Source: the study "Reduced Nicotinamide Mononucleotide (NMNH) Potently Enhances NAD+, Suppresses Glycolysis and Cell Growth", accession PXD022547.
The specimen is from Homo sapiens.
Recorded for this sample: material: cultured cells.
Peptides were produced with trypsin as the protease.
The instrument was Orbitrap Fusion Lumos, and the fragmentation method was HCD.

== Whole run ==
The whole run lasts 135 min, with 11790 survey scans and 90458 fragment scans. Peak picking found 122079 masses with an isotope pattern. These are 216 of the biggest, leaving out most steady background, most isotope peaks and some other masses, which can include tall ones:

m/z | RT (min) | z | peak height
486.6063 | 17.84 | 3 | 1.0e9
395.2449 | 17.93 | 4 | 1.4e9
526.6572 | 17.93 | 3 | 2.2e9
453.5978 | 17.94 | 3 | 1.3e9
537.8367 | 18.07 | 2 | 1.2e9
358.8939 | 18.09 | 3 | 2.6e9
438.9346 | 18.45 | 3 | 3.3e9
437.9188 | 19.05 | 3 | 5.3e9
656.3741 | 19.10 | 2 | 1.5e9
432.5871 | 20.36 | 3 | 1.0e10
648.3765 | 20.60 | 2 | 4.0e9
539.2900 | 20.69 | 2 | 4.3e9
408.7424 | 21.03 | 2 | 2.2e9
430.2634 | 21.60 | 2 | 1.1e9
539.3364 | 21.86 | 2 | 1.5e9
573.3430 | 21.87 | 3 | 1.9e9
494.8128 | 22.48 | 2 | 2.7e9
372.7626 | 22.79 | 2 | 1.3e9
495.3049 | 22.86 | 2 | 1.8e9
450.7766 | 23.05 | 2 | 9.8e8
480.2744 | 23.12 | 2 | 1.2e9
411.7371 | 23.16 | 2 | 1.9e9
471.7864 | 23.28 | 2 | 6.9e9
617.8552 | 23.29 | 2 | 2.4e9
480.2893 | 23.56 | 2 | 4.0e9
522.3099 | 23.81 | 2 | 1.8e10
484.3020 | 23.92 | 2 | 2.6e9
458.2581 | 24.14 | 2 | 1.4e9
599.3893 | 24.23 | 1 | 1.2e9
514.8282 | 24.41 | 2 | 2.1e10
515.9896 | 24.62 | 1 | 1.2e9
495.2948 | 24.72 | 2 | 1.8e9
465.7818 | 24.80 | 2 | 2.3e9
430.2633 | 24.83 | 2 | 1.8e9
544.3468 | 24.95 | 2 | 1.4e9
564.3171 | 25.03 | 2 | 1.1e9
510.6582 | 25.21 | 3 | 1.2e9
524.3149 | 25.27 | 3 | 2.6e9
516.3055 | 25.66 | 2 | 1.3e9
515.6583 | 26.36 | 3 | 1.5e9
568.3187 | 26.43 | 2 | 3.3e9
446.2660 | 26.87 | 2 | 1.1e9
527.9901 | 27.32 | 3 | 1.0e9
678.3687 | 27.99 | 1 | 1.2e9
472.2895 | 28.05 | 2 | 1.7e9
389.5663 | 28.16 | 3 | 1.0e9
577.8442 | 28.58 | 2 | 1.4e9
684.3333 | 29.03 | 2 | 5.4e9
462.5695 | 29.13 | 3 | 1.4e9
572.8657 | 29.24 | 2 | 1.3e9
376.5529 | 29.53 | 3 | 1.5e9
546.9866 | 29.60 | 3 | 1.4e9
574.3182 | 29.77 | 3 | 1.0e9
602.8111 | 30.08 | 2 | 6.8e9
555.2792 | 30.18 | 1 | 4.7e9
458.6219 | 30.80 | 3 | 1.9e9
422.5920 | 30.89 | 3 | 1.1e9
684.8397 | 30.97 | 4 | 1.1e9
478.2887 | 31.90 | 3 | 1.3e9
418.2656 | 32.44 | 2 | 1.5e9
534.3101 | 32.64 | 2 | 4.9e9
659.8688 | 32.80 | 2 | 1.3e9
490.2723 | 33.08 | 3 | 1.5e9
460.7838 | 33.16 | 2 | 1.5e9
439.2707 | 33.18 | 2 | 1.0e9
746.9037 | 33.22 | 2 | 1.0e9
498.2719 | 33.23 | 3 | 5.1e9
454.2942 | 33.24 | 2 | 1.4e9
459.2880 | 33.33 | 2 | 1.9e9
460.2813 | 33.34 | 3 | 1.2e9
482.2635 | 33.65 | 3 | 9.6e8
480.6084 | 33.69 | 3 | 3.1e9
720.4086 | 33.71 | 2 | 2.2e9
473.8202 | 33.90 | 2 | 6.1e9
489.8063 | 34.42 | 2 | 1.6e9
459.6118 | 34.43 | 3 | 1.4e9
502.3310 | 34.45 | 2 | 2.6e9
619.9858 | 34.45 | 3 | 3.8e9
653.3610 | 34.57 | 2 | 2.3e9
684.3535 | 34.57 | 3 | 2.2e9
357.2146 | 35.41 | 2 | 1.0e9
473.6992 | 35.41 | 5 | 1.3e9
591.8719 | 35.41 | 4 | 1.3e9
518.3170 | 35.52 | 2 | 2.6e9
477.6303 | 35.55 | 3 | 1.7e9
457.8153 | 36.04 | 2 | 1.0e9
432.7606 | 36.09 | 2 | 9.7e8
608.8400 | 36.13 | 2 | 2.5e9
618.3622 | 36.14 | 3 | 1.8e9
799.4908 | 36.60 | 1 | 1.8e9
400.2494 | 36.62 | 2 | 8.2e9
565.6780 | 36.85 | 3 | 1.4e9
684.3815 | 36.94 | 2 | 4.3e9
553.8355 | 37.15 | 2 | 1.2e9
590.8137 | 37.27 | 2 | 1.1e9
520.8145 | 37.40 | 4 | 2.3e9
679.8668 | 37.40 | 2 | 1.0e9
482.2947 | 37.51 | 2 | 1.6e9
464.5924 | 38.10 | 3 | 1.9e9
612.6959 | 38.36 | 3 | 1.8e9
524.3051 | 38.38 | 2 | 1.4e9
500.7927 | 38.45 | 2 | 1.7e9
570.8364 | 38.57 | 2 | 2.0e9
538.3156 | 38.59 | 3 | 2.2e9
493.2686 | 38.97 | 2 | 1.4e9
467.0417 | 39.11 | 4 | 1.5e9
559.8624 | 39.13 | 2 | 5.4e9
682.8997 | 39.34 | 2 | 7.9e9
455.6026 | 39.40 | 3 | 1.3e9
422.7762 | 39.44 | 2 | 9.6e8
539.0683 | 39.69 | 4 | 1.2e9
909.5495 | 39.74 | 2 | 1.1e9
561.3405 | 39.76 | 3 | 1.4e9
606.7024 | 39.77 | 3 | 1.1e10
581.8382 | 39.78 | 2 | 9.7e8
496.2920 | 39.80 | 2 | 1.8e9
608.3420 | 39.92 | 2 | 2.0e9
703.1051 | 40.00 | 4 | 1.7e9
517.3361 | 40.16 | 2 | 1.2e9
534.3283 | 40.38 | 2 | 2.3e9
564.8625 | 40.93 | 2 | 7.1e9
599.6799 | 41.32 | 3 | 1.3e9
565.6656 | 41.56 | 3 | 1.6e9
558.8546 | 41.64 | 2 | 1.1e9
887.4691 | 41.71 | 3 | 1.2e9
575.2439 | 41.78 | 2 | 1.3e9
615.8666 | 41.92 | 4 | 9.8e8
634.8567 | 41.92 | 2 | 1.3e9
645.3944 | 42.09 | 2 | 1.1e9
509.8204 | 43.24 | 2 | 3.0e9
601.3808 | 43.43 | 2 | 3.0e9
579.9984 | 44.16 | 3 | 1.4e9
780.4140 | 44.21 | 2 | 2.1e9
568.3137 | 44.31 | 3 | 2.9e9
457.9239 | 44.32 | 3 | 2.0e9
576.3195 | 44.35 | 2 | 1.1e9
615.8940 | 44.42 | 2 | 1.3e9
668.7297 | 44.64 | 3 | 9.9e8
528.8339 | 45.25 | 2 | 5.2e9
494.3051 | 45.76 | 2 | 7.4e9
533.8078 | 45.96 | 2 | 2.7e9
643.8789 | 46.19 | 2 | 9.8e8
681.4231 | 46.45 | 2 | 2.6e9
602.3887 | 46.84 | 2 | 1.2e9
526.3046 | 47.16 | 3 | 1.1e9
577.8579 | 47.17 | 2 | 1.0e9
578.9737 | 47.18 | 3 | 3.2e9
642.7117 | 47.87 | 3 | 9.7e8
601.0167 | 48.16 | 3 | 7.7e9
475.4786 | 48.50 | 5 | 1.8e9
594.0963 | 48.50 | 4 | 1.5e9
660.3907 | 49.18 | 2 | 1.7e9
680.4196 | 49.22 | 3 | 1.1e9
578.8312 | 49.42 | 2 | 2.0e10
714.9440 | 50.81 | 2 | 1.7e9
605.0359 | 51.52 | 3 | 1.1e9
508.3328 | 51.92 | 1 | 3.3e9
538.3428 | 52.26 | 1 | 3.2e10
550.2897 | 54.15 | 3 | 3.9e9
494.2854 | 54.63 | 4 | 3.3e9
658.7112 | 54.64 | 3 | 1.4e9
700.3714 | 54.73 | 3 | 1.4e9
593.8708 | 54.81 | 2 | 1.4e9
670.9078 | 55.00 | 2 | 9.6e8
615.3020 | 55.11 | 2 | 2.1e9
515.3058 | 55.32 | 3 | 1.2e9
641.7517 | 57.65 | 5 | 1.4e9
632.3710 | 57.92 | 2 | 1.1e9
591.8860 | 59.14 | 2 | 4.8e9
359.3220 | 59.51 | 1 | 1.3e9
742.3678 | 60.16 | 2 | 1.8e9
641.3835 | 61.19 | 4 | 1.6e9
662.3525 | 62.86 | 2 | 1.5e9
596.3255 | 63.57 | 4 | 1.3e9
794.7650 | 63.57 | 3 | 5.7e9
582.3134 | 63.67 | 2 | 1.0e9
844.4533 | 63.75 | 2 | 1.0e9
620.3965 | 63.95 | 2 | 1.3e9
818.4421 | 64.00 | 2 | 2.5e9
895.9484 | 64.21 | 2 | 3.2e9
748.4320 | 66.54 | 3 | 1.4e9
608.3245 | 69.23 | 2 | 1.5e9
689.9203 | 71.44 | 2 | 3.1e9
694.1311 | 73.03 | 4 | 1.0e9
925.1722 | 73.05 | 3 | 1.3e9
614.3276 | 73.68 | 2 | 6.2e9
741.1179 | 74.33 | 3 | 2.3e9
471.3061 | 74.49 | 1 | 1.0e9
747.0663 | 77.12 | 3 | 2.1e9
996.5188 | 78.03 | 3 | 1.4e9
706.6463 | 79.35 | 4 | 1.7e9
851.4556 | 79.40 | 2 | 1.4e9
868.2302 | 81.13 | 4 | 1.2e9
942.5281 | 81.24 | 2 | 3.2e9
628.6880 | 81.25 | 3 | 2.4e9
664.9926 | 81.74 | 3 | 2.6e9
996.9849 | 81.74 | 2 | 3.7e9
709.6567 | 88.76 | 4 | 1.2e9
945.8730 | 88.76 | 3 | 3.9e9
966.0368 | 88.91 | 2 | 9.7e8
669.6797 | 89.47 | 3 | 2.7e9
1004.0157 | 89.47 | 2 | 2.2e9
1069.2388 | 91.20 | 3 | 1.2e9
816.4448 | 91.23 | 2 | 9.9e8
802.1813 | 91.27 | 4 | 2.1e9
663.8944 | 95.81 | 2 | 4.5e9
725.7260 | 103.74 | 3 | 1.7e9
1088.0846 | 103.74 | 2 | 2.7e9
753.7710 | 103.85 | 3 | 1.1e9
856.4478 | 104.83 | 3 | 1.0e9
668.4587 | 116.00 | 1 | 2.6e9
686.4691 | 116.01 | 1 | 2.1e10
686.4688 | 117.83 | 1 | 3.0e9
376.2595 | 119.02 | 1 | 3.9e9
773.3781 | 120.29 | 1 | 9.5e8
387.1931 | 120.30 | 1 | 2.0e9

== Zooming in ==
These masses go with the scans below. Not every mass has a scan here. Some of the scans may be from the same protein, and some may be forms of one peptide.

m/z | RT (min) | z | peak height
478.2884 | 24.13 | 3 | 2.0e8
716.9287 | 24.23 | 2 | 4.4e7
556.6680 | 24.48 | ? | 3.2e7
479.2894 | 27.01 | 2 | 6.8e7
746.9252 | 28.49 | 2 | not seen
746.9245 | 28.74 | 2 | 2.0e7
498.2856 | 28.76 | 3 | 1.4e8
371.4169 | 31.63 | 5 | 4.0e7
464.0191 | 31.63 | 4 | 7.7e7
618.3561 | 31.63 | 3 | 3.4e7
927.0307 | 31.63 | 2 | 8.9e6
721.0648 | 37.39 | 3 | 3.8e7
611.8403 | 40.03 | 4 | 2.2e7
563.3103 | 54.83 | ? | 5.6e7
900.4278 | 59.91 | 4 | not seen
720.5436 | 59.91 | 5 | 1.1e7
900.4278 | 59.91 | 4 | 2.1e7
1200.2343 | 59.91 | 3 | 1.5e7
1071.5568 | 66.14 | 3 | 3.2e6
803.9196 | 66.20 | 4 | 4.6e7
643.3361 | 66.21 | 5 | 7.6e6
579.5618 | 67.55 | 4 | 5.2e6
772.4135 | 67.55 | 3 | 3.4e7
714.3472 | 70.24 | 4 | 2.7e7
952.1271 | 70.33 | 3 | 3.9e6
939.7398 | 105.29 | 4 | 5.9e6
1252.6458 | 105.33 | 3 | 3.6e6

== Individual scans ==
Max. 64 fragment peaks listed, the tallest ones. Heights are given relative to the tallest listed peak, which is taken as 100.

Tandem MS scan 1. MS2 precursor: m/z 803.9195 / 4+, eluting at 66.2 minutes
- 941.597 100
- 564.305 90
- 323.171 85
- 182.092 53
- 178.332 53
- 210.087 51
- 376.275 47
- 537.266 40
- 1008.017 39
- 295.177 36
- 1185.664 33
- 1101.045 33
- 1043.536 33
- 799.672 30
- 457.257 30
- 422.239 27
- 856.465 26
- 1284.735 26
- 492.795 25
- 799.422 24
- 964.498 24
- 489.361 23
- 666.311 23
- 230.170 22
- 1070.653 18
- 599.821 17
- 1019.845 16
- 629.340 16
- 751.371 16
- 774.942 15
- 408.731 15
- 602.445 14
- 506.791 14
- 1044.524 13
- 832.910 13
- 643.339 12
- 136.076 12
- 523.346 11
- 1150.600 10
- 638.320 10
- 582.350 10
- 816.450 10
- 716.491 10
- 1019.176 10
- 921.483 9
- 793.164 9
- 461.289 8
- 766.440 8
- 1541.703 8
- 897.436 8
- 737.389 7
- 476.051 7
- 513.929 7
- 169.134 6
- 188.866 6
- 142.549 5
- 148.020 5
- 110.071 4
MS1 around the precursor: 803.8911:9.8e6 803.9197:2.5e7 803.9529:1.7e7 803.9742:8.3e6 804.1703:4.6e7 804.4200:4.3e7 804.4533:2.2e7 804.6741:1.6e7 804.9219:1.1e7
Candidate: [+229.1629]-RQTSGGPVDASSEYQQELERELFK[+229.1629] (confidence 99%)
Source protein: ATP synthase peripheral stalk subunit F6, mitochondrial (ATP5PF, P18859)
Ions assigned: 136.076 [Y immonium] | 230.170 [tag ion] | 376.275 [y1] | 408.731 [b6++] | 457.257 [b7++] | 461.289 [y5++] | 506.791 [b8++] | 523.346 [y2] | 564.305 [b9++] | 582.350 [y7++] | 599.821 [b10++] | 643.339 [b11++] | 751.371 [b13++] | 774.942 [y10++] | 799.422 [prec-H2O++++] | 799.672 [prec-NH3++++] | 816.450 [b6] | 832.910 [b14++] | 856.465 [y11++] | 897.436 [b22+++] | 964.498 [y13++] | 1008.017 [y14++] | 1043.536 [y15++] | 1101.045 [y16++] | 1150.600 [y17++]

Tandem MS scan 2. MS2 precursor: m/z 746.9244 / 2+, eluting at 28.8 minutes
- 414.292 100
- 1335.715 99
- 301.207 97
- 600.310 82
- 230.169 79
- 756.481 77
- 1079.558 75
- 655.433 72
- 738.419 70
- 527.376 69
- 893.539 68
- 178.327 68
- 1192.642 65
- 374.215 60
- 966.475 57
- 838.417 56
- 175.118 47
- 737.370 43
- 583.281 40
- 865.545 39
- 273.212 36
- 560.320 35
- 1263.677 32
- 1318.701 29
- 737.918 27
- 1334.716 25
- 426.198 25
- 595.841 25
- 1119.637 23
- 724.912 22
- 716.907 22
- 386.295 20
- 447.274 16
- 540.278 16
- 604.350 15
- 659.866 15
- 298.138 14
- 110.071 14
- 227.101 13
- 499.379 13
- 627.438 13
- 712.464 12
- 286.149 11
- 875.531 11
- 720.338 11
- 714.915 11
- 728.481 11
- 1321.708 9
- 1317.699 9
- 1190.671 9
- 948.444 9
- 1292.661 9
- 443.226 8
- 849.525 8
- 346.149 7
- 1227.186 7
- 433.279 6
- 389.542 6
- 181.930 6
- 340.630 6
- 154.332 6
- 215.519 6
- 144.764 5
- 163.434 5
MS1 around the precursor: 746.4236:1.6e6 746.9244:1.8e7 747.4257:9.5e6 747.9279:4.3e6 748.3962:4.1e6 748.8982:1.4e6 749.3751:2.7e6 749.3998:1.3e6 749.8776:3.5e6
Candidate: [+229.1629]-ALLQTHPEAQR (confidence 99%)
Source protein: FLYWCH family member 2 (FLYWCH2, Q96CP2)
Ions assigned: 110.071 [H immonium] | 175.118 [y1] | 227.101 [internal PE] | 230.169 [tag ion] | 273.212 [a1] | 286.149 [y2-NH3] | 298.138 [internal PEA] | 301.207 [b1] | 374.215 [y3] | 386.295 [a2] | 414.292 [b2] | 426.198 [internal PEAQ] | 447.274 [b6++] | 499.379 [a3] | 527.376 [b3] | 540.278 [y9++] | 560.320 [b8++] | 583.281 [y5-NH3] | 595.841 [b9++] | 600.310 [y5] | 627.438 [a4] | 655.433 [b4] | 659.866 [b10++] | 720.338 [y6-NH3] | 728.481 [a5] | 737.370 [y6] | 737.918 [prec-H2O++] | 756.481 [b5] | 838.417 [y7] | 865.545 [a6] | 875.531 [b6-H2O] | 893.539 [b6] | 966.475 [y8] | 1079.558 [y9] | 1119.637 [b8] | 1190.671 [b9] | 1192.642 [y10]

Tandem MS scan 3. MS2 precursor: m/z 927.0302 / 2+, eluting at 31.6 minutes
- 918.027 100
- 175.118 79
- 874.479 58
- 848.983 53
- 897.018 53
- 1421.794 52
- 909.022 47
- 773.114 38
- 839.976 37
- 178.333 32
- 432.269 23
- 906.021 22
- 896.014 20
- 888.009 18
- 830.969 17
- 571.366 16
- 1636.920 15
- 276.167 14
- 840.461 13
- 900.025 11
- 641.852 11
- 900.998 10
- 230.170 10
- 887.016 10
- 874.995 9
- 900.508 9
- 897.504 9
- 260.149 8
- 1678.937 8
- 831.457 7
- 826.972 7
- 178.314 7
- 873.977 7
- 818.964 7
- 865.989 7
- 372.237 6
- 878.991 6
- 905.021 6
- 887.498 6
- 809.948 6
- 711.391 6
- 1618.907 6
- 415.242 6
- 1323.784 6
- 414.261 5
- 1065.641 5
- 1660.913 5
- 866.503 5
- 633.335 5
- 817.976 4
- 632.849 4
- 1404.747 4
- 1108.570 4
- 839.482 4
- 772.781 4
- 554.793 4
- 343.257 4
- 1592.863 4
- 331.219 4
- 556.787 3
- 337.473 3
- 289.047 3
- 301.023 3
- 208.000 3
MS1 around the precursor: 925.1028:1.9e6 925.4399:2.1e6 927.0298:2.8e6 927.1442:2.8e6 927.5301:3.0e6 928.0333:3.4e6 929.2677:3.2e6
Candidate: [+229.1629]-LIDREIISHDTRR (confidence 90%)
Source protein: NADH-cytochrome b5 reductase 3 (CYB5R3, P00387)
Ions assigned: 175.118 [y1] | 230.170 [tag ion] | 331.219 [y2] | 343.257 [b1] | 414.261 [y3-H2O] | 415.242 [y3-NH3] | 432.269 [y3] | 554.793 [y9-H2O++] | 571.366 [b3] | 632.849 [y10-H2O++] | 633.335 [y10-NH3++] | 641.852 [y10++] | 711.391 [b10++] | 830.969 [b12-H2O++] | 831.457 [b12-NH3++] | 839.482 [b5-NH3] | 839.976 [b12++] | 918.027 [prec-H2O++] | 1065.641 [b7-NH3] | 1108.570 [y9-H2O] | 1404.747 [b10-NH3] | 1421.794 [b10] | 1660.913 [b12-H2O] | 1678.937 [b12]

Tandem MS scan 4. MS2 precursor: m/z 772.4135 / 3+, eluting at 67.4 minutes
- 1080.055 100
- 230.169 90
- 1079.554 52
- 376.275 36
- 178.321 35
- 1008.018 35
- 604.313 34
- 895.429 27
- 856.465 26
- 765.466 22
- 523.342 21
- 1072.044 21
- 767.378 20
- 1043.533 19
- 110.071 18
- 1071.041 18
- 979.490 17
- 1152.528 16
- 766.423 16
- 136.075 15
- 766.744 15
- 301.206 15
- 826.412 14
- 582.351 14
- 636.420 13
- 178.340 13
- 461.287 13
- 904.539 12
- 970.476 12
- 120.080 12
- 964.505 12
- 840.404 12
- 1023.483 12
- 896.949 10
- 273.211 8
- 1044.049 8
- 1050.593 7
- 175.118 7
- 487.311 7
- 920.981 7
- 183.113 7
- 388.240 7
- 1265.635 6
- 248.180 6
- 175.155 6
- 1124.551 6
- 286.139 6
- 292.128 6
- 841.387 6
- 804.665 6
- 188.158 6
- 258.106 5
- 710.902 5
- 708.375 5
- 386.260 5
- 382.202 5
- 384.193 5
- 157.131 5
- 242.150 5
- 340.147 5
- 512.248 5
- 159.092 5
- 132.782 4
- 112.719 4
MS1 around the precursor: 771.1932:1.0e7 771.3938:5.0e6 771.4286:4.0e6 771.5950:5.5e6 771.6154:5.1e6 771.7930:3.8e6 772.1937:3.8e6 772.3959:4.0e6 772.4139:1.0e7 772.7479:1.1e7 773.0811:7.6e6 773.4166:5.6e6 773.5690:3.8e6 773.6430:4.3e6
Relative to scan 1, this peptide measures about 897.43 Da lighter. The peaks in common include that scan's y1, y2, y5++, y7++, y11++, y13++ and y14++.
Candidate: [+229.1629]-ASSEYQQELERELFK[+229.1629] (confidence 99%)
Source protein: ATP synthase peripheral stalk subunit F6, mitochondrial (ATP5PF, P18859)
Ions assigned: 120.080 [F immonium] | 136.075 [Y immonium] | 230.169 [tag ion] | 258.106 [internal QE] | 273.211 [a1] | 292.128 [internal YQ] | 301.206 [b1] | 376.275 [y1] | 388.240 [b2] | 461.287 [y5++] | 523.342 [y2] | 582.351 [y7++] | 604.313 [b4] | 636.420 [y3] | 710.902 [y9++] | 765.466 [y4] | 766.423 [prec-H2O+++] | 766.744 [prec-NH3+++] | 767.378 [b5] | 840.404 [b12++] | 856.465 [y11++] | 895.429 [b6] | 896.949 [b13++] | 904.539 [y5-NH3] | 920.981 [y12++] | 964.505 [y13++] | 970.476 [b14++] | 1008.018 [y14++] | 1023.483 [b7] | 1152.528 [b8] | 1265.635 [b9]

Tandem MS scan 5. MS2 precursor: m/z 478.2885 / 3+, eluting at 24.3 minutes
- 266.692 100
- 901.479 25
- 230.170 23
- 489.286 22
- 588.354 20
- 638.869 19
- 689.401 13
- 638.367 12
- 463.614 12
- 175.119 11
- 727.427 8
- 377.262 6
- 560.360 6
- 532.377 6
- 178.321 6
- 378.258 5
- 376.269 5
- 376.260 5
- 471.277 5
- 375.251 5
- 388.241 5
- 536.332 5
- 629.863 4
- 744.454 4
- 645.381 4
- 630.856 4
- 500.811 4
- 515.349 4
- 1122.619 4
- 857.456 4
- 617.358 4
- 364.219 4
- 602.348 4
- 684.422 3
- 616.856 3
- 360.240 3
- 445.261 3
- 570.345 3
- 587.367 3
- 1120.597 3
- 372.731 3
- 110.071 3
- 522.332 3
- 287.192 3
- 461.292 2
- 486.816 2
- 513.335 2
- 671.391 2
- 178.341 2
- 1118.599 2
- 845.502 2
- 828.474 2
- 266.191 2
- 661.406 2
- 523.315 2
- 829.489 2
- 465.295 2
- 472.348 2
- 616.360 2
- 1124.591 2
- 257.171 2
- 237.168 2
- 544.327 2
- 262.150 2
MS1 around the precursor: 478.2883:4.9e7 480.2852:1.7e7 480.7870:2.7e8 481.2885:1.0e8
Candidate: [+229.1629]-GTTVTPDK[+229.1629]R (confidence 99%)
Source protein: Proteasomal ubiquitin receptor ADRM1 (ADRM1, Q16186)
Ions assigned: 175.119 [y1] | 230.170 [tag ion] | 266.692 [y2++] | 287.192 [b1] | 360.240 [a2] | 364.219 [y4-NH3++] | 372.731 [y4++] | 388.241 [b2] | 461.292 [a3] | 471.277 [b3-H2O] | 489.286 [b3] | 515.349 [y2-NH3] | 523.315 [y7++] | 532.377 [y2] | 560.360 [a4] | 570.345 [b4-H2O] | 588.354 [b4] | 661.406 [a5] | 671.391 [b5-H2O] | 689.401 [b5] | 727.427 [y4-NH3] | 744.454 [y4] | 828.474 [y5-NH3] | 845.502 [y5] | 901.479 [b7]

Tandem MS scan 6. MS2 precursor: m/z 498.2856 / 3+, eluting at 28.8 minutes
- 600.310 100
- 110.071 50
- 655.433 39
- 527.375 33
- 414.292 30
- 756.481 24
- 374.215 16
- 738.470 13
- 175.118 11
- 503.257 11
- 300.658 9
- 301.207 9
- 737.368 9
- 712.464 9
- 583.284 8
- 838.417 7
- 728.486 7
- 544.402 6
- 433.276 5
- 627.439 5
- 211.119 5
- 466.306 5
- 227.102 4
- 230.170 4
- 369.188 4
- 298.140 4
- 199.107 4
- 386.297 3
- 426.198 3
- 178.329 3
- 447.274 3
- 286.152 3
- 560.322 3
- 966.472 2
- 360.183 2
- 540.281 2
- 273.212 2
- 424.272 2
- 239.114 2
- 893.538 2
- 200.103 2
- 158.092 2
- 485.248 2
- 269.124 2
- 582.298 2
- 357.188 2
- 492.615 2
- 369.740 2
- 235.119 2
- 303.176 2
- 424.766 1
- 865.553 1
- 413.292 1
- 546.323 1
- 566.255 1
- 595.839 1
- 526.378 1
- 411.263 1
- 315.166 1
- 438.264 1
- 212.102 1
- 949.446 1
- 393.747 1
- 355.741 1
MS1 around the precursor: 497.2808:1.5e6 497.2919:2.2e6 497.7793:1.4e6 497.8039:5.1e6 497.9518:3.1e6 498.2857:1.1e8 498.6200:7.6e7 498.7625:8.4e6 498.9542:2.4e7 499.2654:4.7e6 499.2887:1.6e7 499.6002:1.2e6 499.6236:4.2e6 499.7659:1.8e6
The same neutral mass as scan 2, in a different charge state and at about the same time. The peaks in common include scan 2's b9++, y1, y3, y5, y6, y7, y8 and y9++.
Candidate: [+229.1629]-ALLQTHPEAQR (confidence 99%)
Source protein: FLYWCH family member 2 (FLYWCH2, Q96CP2)
Ions assigned: 110.071 [H immonium] | 158.092 [y1-NH3] | 175.118 [y1] | 199.107 [internal PE-CO] | 200.103 [internal AQ] | 211.119 [internal TH-CO] | 227.102 [internal PE] | 230.170 [tag ion] | 235.119 [internal HP] | 239.114 [internal TH] | 273.212 [a1] | 286.152 [y2-NH3] | 298.140 [internal PEA] | 300.658 [y5++] | 301.207 [b1] | 303.176 [y2] | 357.188 [y3-NH3] | 360.183 [y6-H2O++] | 369.188 [y6++] | 374.215 [y3] | 386.297 [a2] | 414.292 [b2] | 426.198 [internal PEAQ] | 438.264 [b6-H2O++] | 447.274 [b6++] | 485.248 [y4-H2O] | 492.615 [prec-NH3+++] | 503.257 [y4] | 527.375 [b3] | 540.281 [y9++] | 560.322 [b8++] | 582.298 [y5-H2O] | 583.284 [y5-NH3] | 595.839 [b9++] | 600.310 [y5] | 627.439 [a4] | 655.433 [b4] | 728.486 [a5] | 737.368 [y6] | 738.470 [b5-H2O] | 756.481 [b5] | 838.417 [y7] | 893.538 [b6] | 949.446 [y8-NH3] | 966.472 [y8]

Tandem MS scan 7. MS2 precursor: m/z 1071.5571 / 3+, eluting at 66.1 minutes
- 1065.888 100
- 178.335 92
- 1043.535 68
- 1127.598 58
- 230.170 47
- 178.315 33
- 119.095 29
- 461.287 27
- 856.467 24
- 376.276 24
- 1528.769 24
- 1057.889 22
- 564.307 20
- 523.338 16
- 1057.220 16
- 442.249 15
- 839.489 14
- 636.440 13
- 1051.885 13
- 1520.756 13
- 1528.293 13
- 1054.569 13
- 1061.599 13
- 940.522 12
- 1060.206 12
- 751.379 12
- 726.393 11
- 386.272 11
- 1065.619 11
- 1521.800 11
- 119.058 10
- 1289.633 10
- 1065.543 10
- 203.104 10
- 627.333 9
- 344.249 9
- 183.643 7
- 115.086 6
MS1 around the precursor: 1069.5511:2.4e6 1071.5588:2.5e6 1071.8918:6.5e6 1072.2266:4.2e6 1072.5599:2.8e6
Same neutral mass as scan 1, in a different charge state and at about the same time. Recurring here: scan 1's b9++, b13++, y1, y2, y5++, y11++ and y15++.
Candidate: [+229.1629]-RQTSGGPVDASSEYQQELERELFK[+229.1629] (confidence 90%)
Source protein: ATP synthase peripheral stalk subunit F6, mitochondrial (ATP5PF, P18859)
Ions assigned: 230.170 [tag ion] | 376.276 [y1] | 386.272 [b1] | 461.287 [y5++] | 523.338 [y2] | 564.307 [b9++] | 636.440 [y3] | 751.379 [b13++] | 856.467 [y11++] | 1043.535 [y15++] | 1065.543 [prec-H2O+++] | 1065.888 [prec-NH3+++] | 1127.598 [b9]

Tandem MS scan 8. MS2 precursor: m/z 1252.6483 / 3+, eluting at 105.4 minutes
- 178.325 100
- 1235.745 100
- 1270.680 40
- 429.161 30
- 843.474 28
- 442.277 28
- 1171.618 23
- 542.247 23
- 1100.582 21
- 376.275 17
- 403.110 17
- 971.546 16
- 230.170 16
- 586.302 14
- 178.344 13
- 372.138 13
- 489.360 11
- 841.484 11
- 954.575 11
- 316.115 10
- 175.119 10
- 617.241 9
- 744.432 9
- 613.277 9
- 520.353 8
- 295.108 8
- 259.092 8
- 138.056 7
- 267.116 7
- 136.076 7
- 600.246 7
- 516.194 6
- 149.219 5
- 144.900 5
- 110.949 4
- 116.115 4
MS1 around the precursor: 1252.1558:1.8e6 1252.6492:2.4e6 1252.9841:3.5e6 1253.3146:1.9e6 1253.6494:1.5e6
Candidate: [+229.1629]-AVENTVQEAVGQDEAVYMEEVPLALTAQVPGLR (confidence 90%)
Source protein: Alanine--tRNA ligase, mitochondrial (AARS2, Q5JTZ9)
Ions assigned: 136.076 [Y immonium] | 175.119 [y1] | 230.170 [tag ion] | 259.092 [internal EE] | 316.115 [internal DEA] | 442.277 [y4] | 841.484 [y8] | 843.474 [b6] | 954.575 [y9] | 971.546 [b7] | 1100.582 [b8] | 1171.618 [b9] | 1235.745 [y12] | 1270.680 [b10]

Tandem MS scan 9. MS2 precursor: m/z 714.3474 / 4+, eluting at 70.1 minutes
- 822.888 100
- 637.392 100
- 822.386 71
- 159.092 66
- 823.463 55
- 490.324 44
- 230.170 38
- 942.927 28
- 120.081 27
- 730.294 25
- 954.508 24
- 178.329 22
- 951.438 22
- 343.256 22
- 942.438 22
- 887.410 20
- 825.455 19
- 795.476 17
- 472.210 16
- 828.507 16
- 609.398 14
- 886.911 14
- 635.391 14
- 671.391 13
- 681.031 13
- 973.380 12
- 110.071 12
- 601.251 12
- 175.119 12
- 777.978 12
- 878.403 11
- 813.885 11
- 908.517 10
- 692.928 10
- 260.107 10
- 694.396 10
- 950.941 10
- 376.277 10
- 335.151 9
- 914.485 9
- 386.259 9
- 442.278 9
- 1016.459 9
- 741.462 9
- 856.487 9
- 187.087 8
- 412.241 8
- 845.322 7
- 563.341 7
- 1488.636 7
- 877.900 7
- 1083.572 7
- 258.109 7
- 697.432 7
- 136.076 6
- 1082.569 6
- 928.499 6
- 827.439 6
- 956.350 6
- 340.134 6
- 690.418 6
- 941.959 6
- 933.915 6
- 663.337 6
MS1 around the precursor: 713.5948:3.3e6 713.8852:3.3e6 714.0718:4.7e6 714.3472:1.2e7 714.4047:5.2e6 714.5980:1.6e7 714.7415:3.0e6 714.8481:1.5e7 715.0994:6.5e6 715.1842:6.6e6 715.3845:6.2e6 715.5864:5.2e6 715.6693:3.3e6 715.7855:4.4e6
Candidate: [+229.1629]-LFFWMQEPK[+229.1629]TDQDEEHC[+57.0215]R (confidence 99%)
Source protein: Proteasomal ubiquitin receptor ADRM1 (ADRM1, Q16186)
Ions assigned: 110.071 [H immonium] | 120.081 [F immonium] | 159.092 [W immonium] | 175.119 [y1] | 230.170 [tag ion] | 258.109 [internal QE] | 260.107 [internal MQ] | 335.151 [y2] | 343.256 [b1] | 472.210 [y3] | 490.324 [b2] | 601.251 [y4] | 609.398 [a3] | 637.392 [b3] | 671.391 [internal PK[+229.1629]TD] | 730.294 [y5] | 822.386 [y11++] | 822.888 [y11++ isotope] | 845.322 [y6] | 877.900 [y12-H2O++] | 878.403 [y12-NH3++] | 886.911 [y12++] | 887.410 [y12++ isotope] | 914.485 [internal PK[+229.1629]TDQD] | 950.941 [y13++] | 951.438 [y13++ isotope] | 954.508 [b5] | 956.350 [y7-NH3] | 973.380 [y7] | 1016.459 [y14++] | 1082.569 [b6] | 1083.572 [b6 isotope]

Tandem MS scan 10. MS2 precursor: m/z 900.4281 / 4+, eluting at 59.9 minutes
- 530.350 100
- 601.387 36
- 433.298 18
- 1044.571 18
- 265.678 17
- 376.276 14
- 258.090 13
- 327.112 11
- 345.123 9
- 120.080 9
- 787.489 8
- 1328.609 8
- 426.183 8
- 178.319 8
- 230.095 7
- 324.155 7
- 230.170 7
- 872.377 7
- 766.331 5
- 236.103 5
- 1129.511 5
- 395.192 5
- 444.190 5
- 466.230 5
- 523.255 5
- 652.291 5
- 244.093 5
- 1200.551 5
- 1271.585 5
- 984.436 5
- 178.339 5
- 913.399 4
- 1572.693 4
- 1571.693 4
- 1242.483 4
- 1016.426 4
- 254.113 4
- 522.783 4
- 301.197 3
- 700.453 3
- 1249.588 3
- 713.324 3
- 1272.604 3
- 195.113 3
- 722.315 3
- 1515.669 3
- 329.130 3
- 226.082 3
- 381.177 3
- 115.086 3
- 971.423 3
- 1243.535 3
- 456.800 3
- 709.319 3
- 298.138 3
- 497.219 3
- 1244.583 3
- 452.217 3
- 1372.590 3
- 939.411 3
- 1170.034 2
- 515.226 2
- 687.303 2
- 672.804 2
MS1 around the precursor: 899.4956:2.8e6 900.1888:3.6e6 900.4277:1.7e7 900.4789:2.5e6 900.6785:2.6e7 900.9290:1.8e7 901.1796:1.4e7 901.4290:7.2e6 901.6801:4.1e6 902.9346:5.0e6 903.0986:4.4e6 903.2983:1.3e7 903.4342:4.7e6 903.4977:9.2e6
Candidate: QDPGTDRTEDSGLAAGPPEAAGENFAPC[+57.0215]SVAPGK[+229.1629] (confidence 90%)
Source protein: FLYWCH family member 2 (FLYWCH2, Q96CP2)
Ions assigned: 120.080 [F immonium] | 195.113 [internal PP] | 226.082 [b2-H2O] | 230.095 [internal PC[+57.0215]-CO] | 230.170 [tag ion] | 244.093 [b2] | 258.090 [internal PC[+57.0215]] | 265.678 [y3++] | 298.138 [internal PEA] | 301.197 [y4++] | 324.155 [internal PPE] | 327.112 [internal PC[+57.0215]S-H2O] | 329.130 [internal APC[+57.0215]] | 345.123 [internal PC[+57.0215]S] | 376.276 [y1] | 381.177 [internal GPPE] | 395.192 [internal PPEA] | 433.298 [y2] | 444.190 [internal PC[+57.0215]SV] | 466.230 [internal PPEAA] | 515.226 [internal PC[+57.0215]SVA] | 522.783 [y8++] | 523.255 [internal PPEAAG] | 530.350 [y3] | 601.387 [y4] | 700.453 [y5] | 722.315 [b14++] | 787.489 [y6] | 939.411 [b19-NH3++] | 1044.571 [y8] | 1242.483 [b12-NH3] | 1372.590 [b13] | 1571.693 [b16] | 1572.693 [b16 isotope]

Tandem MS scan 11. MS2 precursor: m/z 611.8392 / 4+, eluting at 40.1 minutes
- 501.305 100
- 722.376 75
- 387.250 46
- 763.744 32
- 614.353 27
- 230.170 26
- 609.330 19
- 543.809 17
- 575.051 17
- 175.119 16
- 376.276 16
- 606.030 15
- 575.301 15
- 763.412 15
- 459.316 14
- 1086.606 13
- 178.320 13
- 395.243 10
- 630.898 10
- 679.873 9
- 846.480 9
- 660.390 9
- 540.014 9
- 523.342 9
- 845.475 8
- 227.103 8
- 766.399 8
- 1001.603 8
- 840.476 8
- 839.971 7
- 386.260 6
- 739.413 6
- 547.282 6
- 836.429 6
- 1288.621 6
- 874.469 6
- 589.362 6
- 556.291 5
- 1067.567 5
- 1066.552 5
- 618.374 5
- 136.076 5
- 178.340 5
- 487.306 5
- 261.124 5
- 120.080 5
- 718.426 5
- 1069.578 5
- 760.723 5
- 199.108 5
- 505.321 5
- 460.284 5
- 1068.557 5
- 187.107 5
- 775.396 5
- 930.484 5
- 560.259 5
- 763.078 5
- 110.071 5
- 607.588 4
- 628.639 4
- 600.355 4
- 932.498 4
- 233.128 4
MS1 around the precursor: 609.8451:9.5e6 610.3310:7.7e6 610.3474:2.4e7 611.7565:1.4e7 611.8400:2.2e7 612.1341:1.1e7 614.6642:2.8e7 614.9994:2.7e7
Candidate: [+229.1629]-K[+229.1629]ADLDPEMPAEGK[+229.1629]AER (confidence 90%)
Source protein: Protein FAM83D (FAM83D, Q9H4H8)
Ions assigned: 175.119 [y1] | 199.108 [internal PE-CO] | 227.103 [internal PE] | 230.170 [tag ion] | 387.250 [b3++] | 395.243 [y5++] | 501.305 [b5++] | 543.809 [y8++] | 607.588 [prec-NH3++++] | 609.330 [y9++] | 614.353 [b7++] | 679.873 [b8++] | 722.376 [y11++] | 836.429 [y13++] | 1001.603 [b5] | 1069.578 [y8-NH3] | 1086.606 [y8]

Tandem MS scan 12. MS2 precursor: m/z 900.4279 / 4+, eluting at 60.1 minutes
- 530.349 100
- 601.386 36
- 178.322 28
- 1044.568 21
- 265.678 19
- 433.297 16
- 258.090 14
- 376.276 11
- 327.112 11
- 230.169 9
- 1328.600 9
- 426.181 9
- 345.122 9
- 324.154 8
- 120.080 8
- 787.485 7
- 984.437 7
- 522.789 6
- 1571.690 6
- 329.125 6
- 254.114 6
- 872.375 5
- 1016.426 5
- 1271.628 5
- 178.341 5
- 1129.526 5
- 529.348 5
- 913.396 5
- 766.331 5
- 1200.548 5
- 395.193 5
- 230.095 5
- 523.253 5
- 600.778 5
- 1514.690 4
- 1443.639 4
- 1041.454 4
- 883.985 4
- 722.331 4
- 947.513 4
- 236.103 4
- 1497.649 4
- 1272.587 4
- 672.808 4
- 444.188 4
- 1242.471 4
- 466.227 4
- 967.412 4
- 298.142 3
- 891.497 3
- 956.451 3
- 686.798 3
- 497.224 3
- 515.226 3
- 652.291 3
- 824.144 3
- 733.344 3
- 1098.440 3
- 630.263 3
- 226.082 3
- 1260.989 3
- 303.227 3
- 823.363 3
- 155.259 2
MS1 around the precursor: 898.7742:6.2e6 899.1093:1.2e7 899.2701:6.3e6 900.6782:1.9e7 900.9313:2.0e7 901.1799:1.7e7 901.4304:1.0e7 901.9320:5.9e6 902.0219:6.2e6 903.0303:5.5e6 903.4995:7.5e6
The same precursor as scan 10 and at about the same time. The peaks in common include that scan's y1, y2, y3, y3++, y4, y6, y8 and y8++.
Candidate: QDPGTDRTEDSGLAAGPPEAAGENFAPC[+57.0215]SVAPGK[+229.1629] (confidence 90%)
Source protein: FLYWCH family member 2 (FLYWCH2, Q96CP2)
Ions assigned: 120.080 [F immonium] | 226.082 [b2-H2O] | 230.095 [internal PC[+57.0215]-CO] | 230.169 [tag ion] | 258.090 [internal PC[+57.0215]] | 265.678 [y3++] | 298.142 [internal PEA] | 324.154 [internal PPE] | 327.112 [internal PC[+57.0215]S-H2O] | 329.125 [internal APC[+57.0215]] | 345.122 [internal PC[+57.0215]S] | 376.276 [y1] | 395.193 [internal PPEA] | 433.297 [y2] | 444.188 [internal PC[+57.0215]SV] | 466.227 [internal PPEAA] | 515.226 [internal PC[+57.0215]SVA] | 522.789 [y8++] | 523.253 [internal PPEAAG] | 530.349 [y3] | 601.386 [y4] | 630.263 [b12++] | 686.798 [b13++] | 787.485 [y6] | 947.513 [y7] | 1044.568 [y8] | 1098.440 [b10-NH3] | 1242.471 [b12-NH3] | 1443.639 [b14] | 1497.649 [b15-NH3] | 1571.690 [b16]

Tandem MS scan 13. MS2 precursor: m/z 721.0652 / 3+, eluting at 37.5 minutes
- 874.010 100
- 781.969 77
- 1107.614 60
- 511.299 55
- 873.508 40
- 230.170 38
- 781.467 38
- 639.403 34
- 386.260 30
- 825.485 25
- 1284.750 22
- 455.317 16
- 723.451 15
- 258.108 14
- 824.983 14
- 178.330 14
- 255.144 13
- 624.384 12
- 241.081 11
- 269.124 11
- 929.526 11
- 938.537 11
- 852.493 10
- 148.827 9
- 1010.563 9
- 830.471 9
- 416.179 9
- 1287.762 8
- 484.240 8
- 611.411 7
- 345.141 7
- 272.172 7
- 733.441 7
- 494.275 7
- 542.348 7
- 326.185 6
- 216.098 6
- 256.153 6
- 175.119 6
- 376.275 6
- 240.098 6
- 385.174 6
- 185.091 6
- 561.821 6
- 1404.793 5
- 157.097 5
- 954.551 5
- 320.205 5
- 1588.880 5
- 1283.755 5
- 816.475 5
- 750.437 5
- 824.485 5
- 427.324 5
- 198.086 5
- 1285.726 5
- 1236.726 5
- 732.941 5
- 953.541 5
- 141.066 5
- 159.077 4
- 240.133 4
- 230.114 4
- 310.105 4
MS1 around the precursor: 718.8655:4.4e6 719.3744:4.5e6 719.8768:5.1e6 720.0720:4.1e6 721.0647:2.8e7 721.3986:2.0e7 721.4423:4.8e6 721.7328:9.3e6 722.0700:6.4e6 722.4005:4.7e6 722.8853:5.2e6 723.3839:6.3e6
Candidate: ASQEPSPK[+229.1629]PGTEVIPAAPR (confidence 99%)
Source protein: FLYWCH family member 2 (FLYWCH2, Q96CP2)
Ions assigned: 141.066 [b2-H2O] | 159.077 [b2] | 175.119 [y1] | 230.170 [tag ion] | 240.133 [internal PAA] | 255.144 [y2-NH3] | 256.153 [y5++] | 269.124 [b3-H2O] | 272.172 [y2] | 326.185 [y3-NH3] | 345.141 [internal SQE] | 385.174 [internal PGTE] | 416.179 [b4] | 484.240 [internal PGTEV] | 494.275 [y5-NH3] | 511.299 [y5] | 542.348 [internal SPK[+229.1629]] | 624.384 [y6] | 639.403 [internal PSPK[+229.1629]] | 723.451 [y7] | 732.941 [y12++] | 733.441 [y12++ isotope] | 781.467 [y13++] | 816.475 [y14-NH3++] | 824.983 [y14++] | 825.485 [y14++ isotope] | 852.493 [y8] | 873.508 [y15++] | 929.526 [y16-NH3++] | 953.541 [y9] | 954.551 [y9 isotope] | 1010.563 [y10] | 1107.614 [y11]

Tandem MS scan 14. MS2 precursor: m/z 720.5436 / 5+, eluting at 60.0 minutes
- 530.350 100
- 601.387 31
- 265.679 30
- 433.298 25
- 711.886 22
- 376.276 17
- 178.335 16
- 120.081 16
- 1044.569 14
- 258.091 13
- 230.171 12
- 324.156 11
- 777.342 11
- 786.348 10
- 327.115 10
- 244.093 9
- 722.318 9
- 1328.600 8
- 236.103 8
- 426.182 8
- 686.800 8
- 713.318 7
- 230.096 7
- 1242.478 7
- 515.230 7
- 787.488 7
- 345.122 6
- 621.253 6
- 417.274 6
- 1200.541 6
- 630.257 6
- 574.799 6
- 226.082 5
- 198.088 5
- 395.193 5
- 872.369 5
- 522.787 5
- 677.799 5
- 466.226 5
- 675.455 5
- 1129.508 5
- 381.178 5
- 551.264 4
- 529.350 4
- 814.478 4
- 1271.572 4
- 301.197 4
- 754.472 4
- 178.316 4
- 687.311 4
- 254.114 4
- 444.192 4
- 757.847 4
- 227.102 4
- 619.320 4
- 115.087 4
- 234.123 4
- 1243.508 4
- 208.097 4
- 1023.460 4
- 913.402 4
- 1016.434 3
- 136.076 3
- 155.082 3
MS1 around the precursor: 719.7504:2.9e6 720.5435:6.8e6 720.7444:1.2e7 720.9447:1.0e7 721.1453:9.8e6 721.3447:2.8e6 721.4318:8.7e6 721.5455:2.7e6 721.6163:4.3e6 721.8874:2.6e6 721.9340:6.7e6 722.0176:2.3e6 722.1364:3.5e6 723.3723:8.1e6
Same neutral mass as scan 12, in a different charge state and at about the same time. The peaks in common include that scan's y1, y2, y3, y3++, y4, y6, y8 and y8++.
Candidate: QDPGTDRTEDSGLAAGPPEAAGENFAPC[+57.0215]SVAPGK[+229.1629] (confidence 90%)
Source protein: FLYWCH family member 2 (FLYWCH2, Q96CP2)
Ions assigned: 120.081 [F immonium] | 155.082 [internal PG] | 226.082 [b2-H2O] | 227.102 [internal PE] | 230.096 [internal PC[+57.0215]-CO] | 230.171 [tag ion] | 244.093 [b2] | 258.091 [internal PC[+57.0215]] | 265.679 [y3++] | 301.197 [y4++] | 324.156 [internal PPE] | 327.115 [internal PC[+57.0215]S-H2O] | 345.122 [internal PC[+57.0215]S] | 376.276 [y1] | 381.178 [internal GPPE] | 395.193 [internal PPEA] | 433.298 [y2] | 444.192 [internal PC[+57.0215]SV] | 515.230 [internal PC[+57.0215]SVA] | 522.787 [y8++] | 530.350 [y3] | 601.387 [y4] | 621.253 [b12-H2O++] | 630.257 [b12++] | 677.799 [b13-H2O++] | 686.800 [b13++] | 713.318 [b14-H2O++] | 722.318 [b14++] | 757.847 [b15++] | 777.342 [b16-H2O++] | 786.348 [b16++] | 787.488 [y6] | 1044.569 [y8] | 1242.478 [b12-NH3]

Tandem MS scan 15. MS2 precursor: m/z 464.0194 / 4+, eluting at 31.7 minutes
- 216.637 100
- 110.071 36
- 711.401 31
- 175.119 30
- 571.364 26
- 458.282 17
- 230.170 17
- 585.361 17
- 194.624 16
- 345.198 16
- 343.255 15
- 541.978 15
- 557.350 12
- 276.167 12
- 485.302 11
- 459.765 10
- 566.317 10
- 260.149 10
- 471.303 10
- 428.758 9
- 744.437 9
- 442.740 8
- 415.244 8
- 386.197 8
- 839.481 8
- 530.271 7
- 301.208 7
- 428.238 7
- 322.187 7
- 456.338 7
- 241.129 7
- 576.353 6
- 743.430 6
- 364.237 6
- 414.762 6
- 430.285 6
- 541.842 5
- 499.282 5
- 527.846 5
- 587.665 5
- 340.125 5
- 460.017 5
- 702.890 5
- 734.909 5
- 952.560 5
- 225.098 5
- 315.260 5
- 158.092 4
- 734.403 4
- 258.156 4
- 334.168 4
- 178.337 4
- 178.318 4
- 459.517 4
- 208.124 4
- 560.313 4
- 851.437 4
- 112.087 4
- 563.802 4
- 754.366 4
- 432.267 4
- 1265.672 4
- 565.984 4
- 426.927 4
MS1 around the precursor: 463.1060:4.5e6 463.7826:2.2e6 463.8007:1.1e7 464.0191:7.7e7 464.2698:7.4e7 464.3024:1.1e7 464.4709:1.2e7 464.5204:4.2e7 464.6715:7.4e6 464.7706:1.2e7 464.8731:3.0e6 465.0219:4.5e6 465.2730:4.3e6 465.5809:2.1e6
Same neutral mass as scan 3, at another charge and at about the same time. The peaks in common include that scan's b1, b3, b10++, y1 and y3.
Candidate: [+229.1629]-LIDREIISHDTRR (confidence 99%)
Source protein: NADH-cytochrome b5 reductase 3 (CYB5R3, P00387)
Ions assigned: 110.071 [H immonium] | 112.087 [R-NH3 immonium] | 158.092 [y1-NH3] | 175.119 [y1] | 208.124 [y3-NH3++] | 216.637 [y3++] | 225.098 [internal SH] | 230.170 [tag ion] | 258.156 [internal TR] | 315.260 [a1] | 334.168 [y5-NH3++] | 340.125 [internal SHD] | 343.255 [b1] | 364.237 [b4++] | 386.197 [y6++] | 415.244 [y3-NH3] | 428.238 [y10+++] | 428.758 [b5++] | 432.267 [y3] | 442.740 [y7++] | 456.338 [b2] | 459.517 [prec-H2O++++] | 459.765 [prec-NH3++++] | 460.017 [prec-NH3++++ isotope] | 485.302 [b6++] | 499.282 [y8++] | 530.271 [y4-NH3] | 541.842 [b7++] | 563.802 [y9++] | 571.364 [b3] | 576.353 [b8-H2O++] | 585.361 [b8++] | 702.890 [b10-NH3++] | 711.401 [b10++] | 754.366 [y6-NH3] | 839.481 [b5-NH3] | 952.560 [b6-NH3] | 1265.672 [y10-NH3]

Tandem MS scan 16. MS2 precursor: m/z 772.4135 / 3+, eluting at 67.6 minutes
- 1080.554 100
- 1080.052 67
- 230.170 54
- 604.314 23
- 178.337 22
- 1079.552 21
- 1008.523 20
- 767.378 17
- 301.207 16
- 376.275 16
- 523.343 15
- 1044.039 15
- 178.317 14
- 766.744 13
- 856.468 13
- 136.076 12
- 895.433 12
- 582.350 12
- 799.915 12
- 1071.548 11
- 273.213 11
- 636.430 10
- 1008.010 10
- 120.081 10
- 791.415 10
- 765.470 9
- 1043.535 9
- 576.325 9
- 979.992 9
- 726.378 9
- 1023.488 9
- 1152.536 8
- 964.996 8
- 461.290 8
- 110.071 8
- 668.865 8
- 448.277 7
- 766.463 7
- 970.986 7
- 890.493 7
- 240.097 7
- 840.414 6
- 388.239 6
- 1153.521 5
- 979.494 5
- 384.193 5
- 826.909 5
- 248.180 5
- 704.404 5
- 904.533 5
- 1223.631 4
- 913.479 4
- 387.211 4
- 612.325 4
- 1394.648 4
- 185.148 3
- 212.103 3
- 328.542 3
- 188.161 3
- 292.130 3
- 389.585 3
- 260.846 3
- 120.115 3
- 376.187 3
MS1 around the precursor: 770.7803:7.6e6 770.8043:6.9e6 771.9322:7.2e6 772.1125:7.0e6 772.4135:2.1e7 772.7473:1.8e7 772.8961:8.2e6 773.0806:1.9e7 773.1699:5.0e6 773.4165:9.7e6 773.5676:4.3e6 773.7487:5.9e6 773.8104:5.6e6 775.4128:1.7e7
The same precursor as scan 4 and at about the same time. Shared peaks include that scan's y1, y2, y3, y4, y5++, y7++, y11++ and y14++.
Candidate: [+229.1629]-ASSEYQQELERELFK[+229.1629] (confidence 99%)
Source protein: ATP synthase peripheral stalk subunit F6, mitochondrial (ATP5PF, P18859)
Ions assigned: 120.081 [F immonium] | 136.076 [Y immonium] | 230.170 [tag ion] | 273.213 [a1] | 301.207 [b1] | 376.275 [y1] | 388.239 [b2] | 461.290 [y5++] | 523.343 [y2] | 582.350 [y7++] | 604.314 [b4] | 636.430 [y3] | 765.470 [y4] | 766.744 [prec-NH3+++] | 767.378 [b5] | 840.414 [b12++] | 856.468 [y11++] | 895.433 [b6] | 904.533 [y5-NH3] | 1008.010 [y14++] | 1023.488 [b7] | 1152.536 [b8] | 1394.648 [b10]

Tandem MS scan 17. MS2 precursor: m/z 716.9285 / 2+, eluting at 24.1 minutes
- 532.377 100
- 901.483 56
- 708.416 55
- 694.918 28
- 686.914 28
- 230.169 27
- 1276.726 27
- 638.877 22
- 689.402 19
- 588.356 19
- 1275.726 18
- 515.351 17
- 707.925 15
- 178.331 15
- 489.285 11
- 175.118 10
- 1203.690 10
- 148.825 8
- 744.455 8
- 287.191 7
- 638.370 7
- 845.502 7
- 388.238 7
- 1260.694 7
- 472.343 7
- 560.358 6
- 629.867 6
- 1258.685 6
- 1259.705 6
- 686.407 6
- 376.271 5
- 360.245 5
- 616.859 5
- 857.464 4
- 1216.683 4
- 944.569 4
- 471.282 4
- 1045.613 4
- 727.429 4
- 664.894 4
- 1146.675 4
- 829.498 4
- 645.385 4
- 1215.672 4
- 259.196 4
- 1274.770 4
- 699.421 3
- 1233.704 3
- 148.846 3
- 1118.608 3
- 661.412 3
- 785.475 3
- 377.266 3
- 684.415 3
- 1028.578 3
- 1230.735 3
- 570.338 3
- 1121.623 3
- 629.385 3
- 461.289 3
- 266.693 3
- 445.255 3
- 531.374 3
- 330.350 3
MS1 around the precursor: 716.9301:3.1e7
The same neutral mass as scan 5, in a different charge state and at about the same time. Recurring here: scan 5's b3, b4, b5, b7, y1, y2, y4 and y5.
Candidate: [+229.1629]-GTTVTPDK[+229.1629]R (confidence 99%)
Source protein: Proteasomal ubiquitin receptor ADRM1 (ADRM1, Q16186)
Ions assigned: 175.118 [y1] | 230.169 [tag ion] | 259.196 [a1] | 287.191 [b1] | 360.245 [a2] | 388.238 [b2] | 461.289 [a3] | 471.282 [b3-H2O] | 489.285 [b3] | 515.351 [y2-NH3] | 532.377 [y2] | 560.358 [a4] | 570.338 [b4-H2O] | 588.356 [b4] | 629.385 [y3-H2O] | 629.867 [b8++] | 689.402 [b5] | 707.925 [prec-H2O++] | 708.416 [prec-NH3++] | 727.429 [y4-NH3] | 744.455 [y4] | 845.502 [y5] | 901.483 [b7] | 944.569 [y6] | 1028.578 [y7-NH3] | 1045.613 [y7] | 1146.675 [y8]

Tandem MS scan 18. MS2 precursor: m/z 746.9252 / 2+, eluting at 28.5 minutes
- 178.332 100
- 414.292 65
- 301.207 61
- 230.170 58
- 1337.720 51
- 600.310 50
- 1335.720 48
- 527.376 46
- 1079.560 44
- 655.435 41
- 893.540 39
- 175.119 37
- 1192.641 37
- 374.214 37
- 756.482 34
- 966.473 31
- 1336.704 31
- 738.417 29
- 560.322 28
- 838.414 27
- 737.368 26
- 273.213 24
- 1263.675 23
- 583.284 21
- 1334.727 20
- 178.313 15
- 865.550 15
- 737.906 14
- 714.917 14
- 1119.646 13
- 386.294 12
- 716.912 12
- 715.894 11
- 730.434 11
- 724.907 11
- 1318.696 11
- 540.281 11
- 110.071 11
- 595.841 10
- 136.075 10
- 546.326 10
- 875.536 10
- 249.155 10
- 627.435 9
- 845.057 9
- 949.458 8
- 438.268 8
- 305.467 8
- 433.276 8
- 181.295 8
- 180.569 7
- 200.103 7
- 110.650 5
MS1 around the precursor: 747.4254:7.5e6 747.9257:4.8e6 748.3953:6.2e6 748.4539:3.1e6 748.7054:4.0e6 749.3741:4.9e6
The same neutral mass as scan 6, at another charge and at about the same time. Shared peaks include scan 6's b9++, y1, y3, y5, y6, y7, y8 and y9++.
Candidate: [+229.1629]-ALLQTHPEAQR (confidence 99%)
Source protein: FLYWCH family member 2 (FLYWCH2, Q96CP2)
Ions assigned: 110.071 [H immonium] | 175.119 [y1] | 200.103 [internal AQ] | 230.170 [tag ion] | 273.213 [a1] | 301.207 [b1] | 374.214 [y3] | 386.294 [a2] | 414.292 [b2] | 438.268 [b6-H2O++] | 527.376 [b3] | 540.281 [y9++] | 560.322 [b8++] | 583.284 [y5-NH3] | 595.841 [b9++] | 600.310 [y5] | 627.435 [a4] | 655.435 [b4] | 737.368 [y6] | 738.417 [prec-NH3++] | 756.482 [b5] | 838.414 [y7] | 865.550 [a6] | 875.536 [b6-H2O] | 893.540 [b6] | 966.473 [y8] | 1079.560 [y9] | 1192.641 [y10]

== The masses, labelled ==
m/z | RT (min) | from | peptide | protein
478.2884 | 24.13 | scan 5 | [+229.1629]-GTTVTPDK[+229.1629]R | ADRM1
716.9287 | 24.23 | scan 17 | [+229.1629]-GTTVTPDK[+229.1629]R | ADRM1
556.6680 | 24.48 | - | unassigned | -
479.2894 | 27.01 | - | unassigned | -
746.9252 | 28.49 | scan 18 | [+229.1629]-ALLQTHPEAQR | FLYWCH2
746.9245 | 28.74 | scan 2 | [+229.1629]-ALLQTHPEAQR | FLYWCH2
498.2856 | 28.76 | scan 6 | [+229.1629]-ALLQTHPEAQR | FLYWCH2
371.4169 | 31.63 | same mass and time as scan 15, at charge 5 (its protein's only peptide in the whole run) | [+229.1629]-LIDREIISHDTRR | CYB5R3 (rests on one peptide)
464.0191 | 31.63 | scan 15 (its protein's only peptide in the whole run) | [+229.1629]-LIDREIISHDTRR | CYB5R3 (rests on one peptide)
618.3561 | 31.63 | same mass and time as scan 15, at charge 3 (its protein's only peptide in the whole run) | [+229.1629]-LIDREIISHDTRR | CYB5R3 (rests on one peptide)
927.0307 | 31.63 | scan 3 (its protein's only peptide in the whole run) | [+229.1629]-LIDREIISHDTRR | CYB5R3 (rests on one peptide)
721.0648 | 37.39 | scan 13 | ASQEPSPK[+229.1629]PGTEVIPAAPR | FLYWCH2
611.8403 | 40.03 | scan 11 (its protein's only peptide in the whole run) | [+229.1629]-K[+229.1629]ADLDPEMPAEGK[+229.1629]AER | FAM83D (rests on one peptide)
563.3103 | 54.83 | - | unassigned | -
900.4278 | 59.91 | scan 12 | QDPGTDRTEDSGLAAGPPEAAGENFAPC[+57.0215]SVAPGK[+229.1629] | FLYWCH2
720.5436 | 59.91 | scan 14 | QDPGTDRTEDSGLAAGPPEAAGENFAPC[+57.0215]SVAPGK[+229.1629] | FLYWCH2
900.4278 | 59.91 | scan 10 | QDPGTDRTEDSGLAAGPPEAAGENFAPC[+57.0215]SVAPGK[+229.1629] | FLYWCH2
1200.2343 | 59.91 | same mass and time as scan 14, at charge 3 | QDPGTDRTEDSGLAAGPPEAAGENFAPC[+57.0215]SVAPGK[+229.1629] | FLYWCH2
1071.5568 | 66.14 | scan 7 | [+229.1629]-RQTSGGPVDASSEYQQELERELFK[+229.1629] | ATP5PF
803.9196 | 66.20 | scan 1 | [+229.1629]-RQTSGGPVDASSEYQQELERELFK[+229.1629] | ATP5PF
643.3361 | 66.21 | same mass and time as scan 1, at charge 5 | [+229.1629]-RQTSGGPVDASSEYQQELERELFK[+229.1629] | ATP5PF
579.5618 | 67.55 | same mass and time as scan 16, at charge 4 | [+229.1629]-ASSEYQQELERELFK[+229.1629] | ATP5PF
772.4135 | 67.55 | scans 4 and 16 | [+229.1629]-ASSEYQQELERELFK[+229.1629] | ATP5PF
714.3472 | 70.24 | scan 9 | [+229.1629]-LFFWMQEPK[+229.1629]TDQDEEHC[+57.0215]R | ADRM1
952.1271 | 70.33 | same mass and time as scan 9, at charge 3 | [+229.1629]-LFFWMQEPK[+229.1629]TDQDEEHC[+57.0215]R | ADRM1
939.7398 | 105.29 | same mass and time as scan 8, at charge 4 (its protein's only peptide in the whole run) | [+229.1629]-AVENTVQEAVGQDEAVYMEEVPLALTAQVPGLR | AARS2 (rests on one peptide)
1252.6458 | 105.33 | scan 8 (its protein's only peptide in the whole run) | [+229.1629]-AVENTVQEAVGQDEAVYMEEVPLALTAQVPGLR | AARS2 (rests on one peptide)

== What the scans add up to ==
- Scans 1, 4, 7 and 16: 2 peptides of ATP synthase peripheral stalk subunit F6, mitochondrial (ATP5PF, P18859). These scans cover residues 54-77 of its 108 residues.
- Scans 2, 6, 10, 12, 13, 14 and 18: 3 peptides of FLYWCH family member 2 (FLYWCH2, Q96CP2). These scans cover residues 16-34, 79-89 and 105-138 of its 140 residues.
- Scans 5, 9 and 17: 2 peptides of Proteasomal ubiquitin receptor ADRM1 (ADRM1, Q16186). These scans cover residues 35-43 and 105-122 of its 407 residues.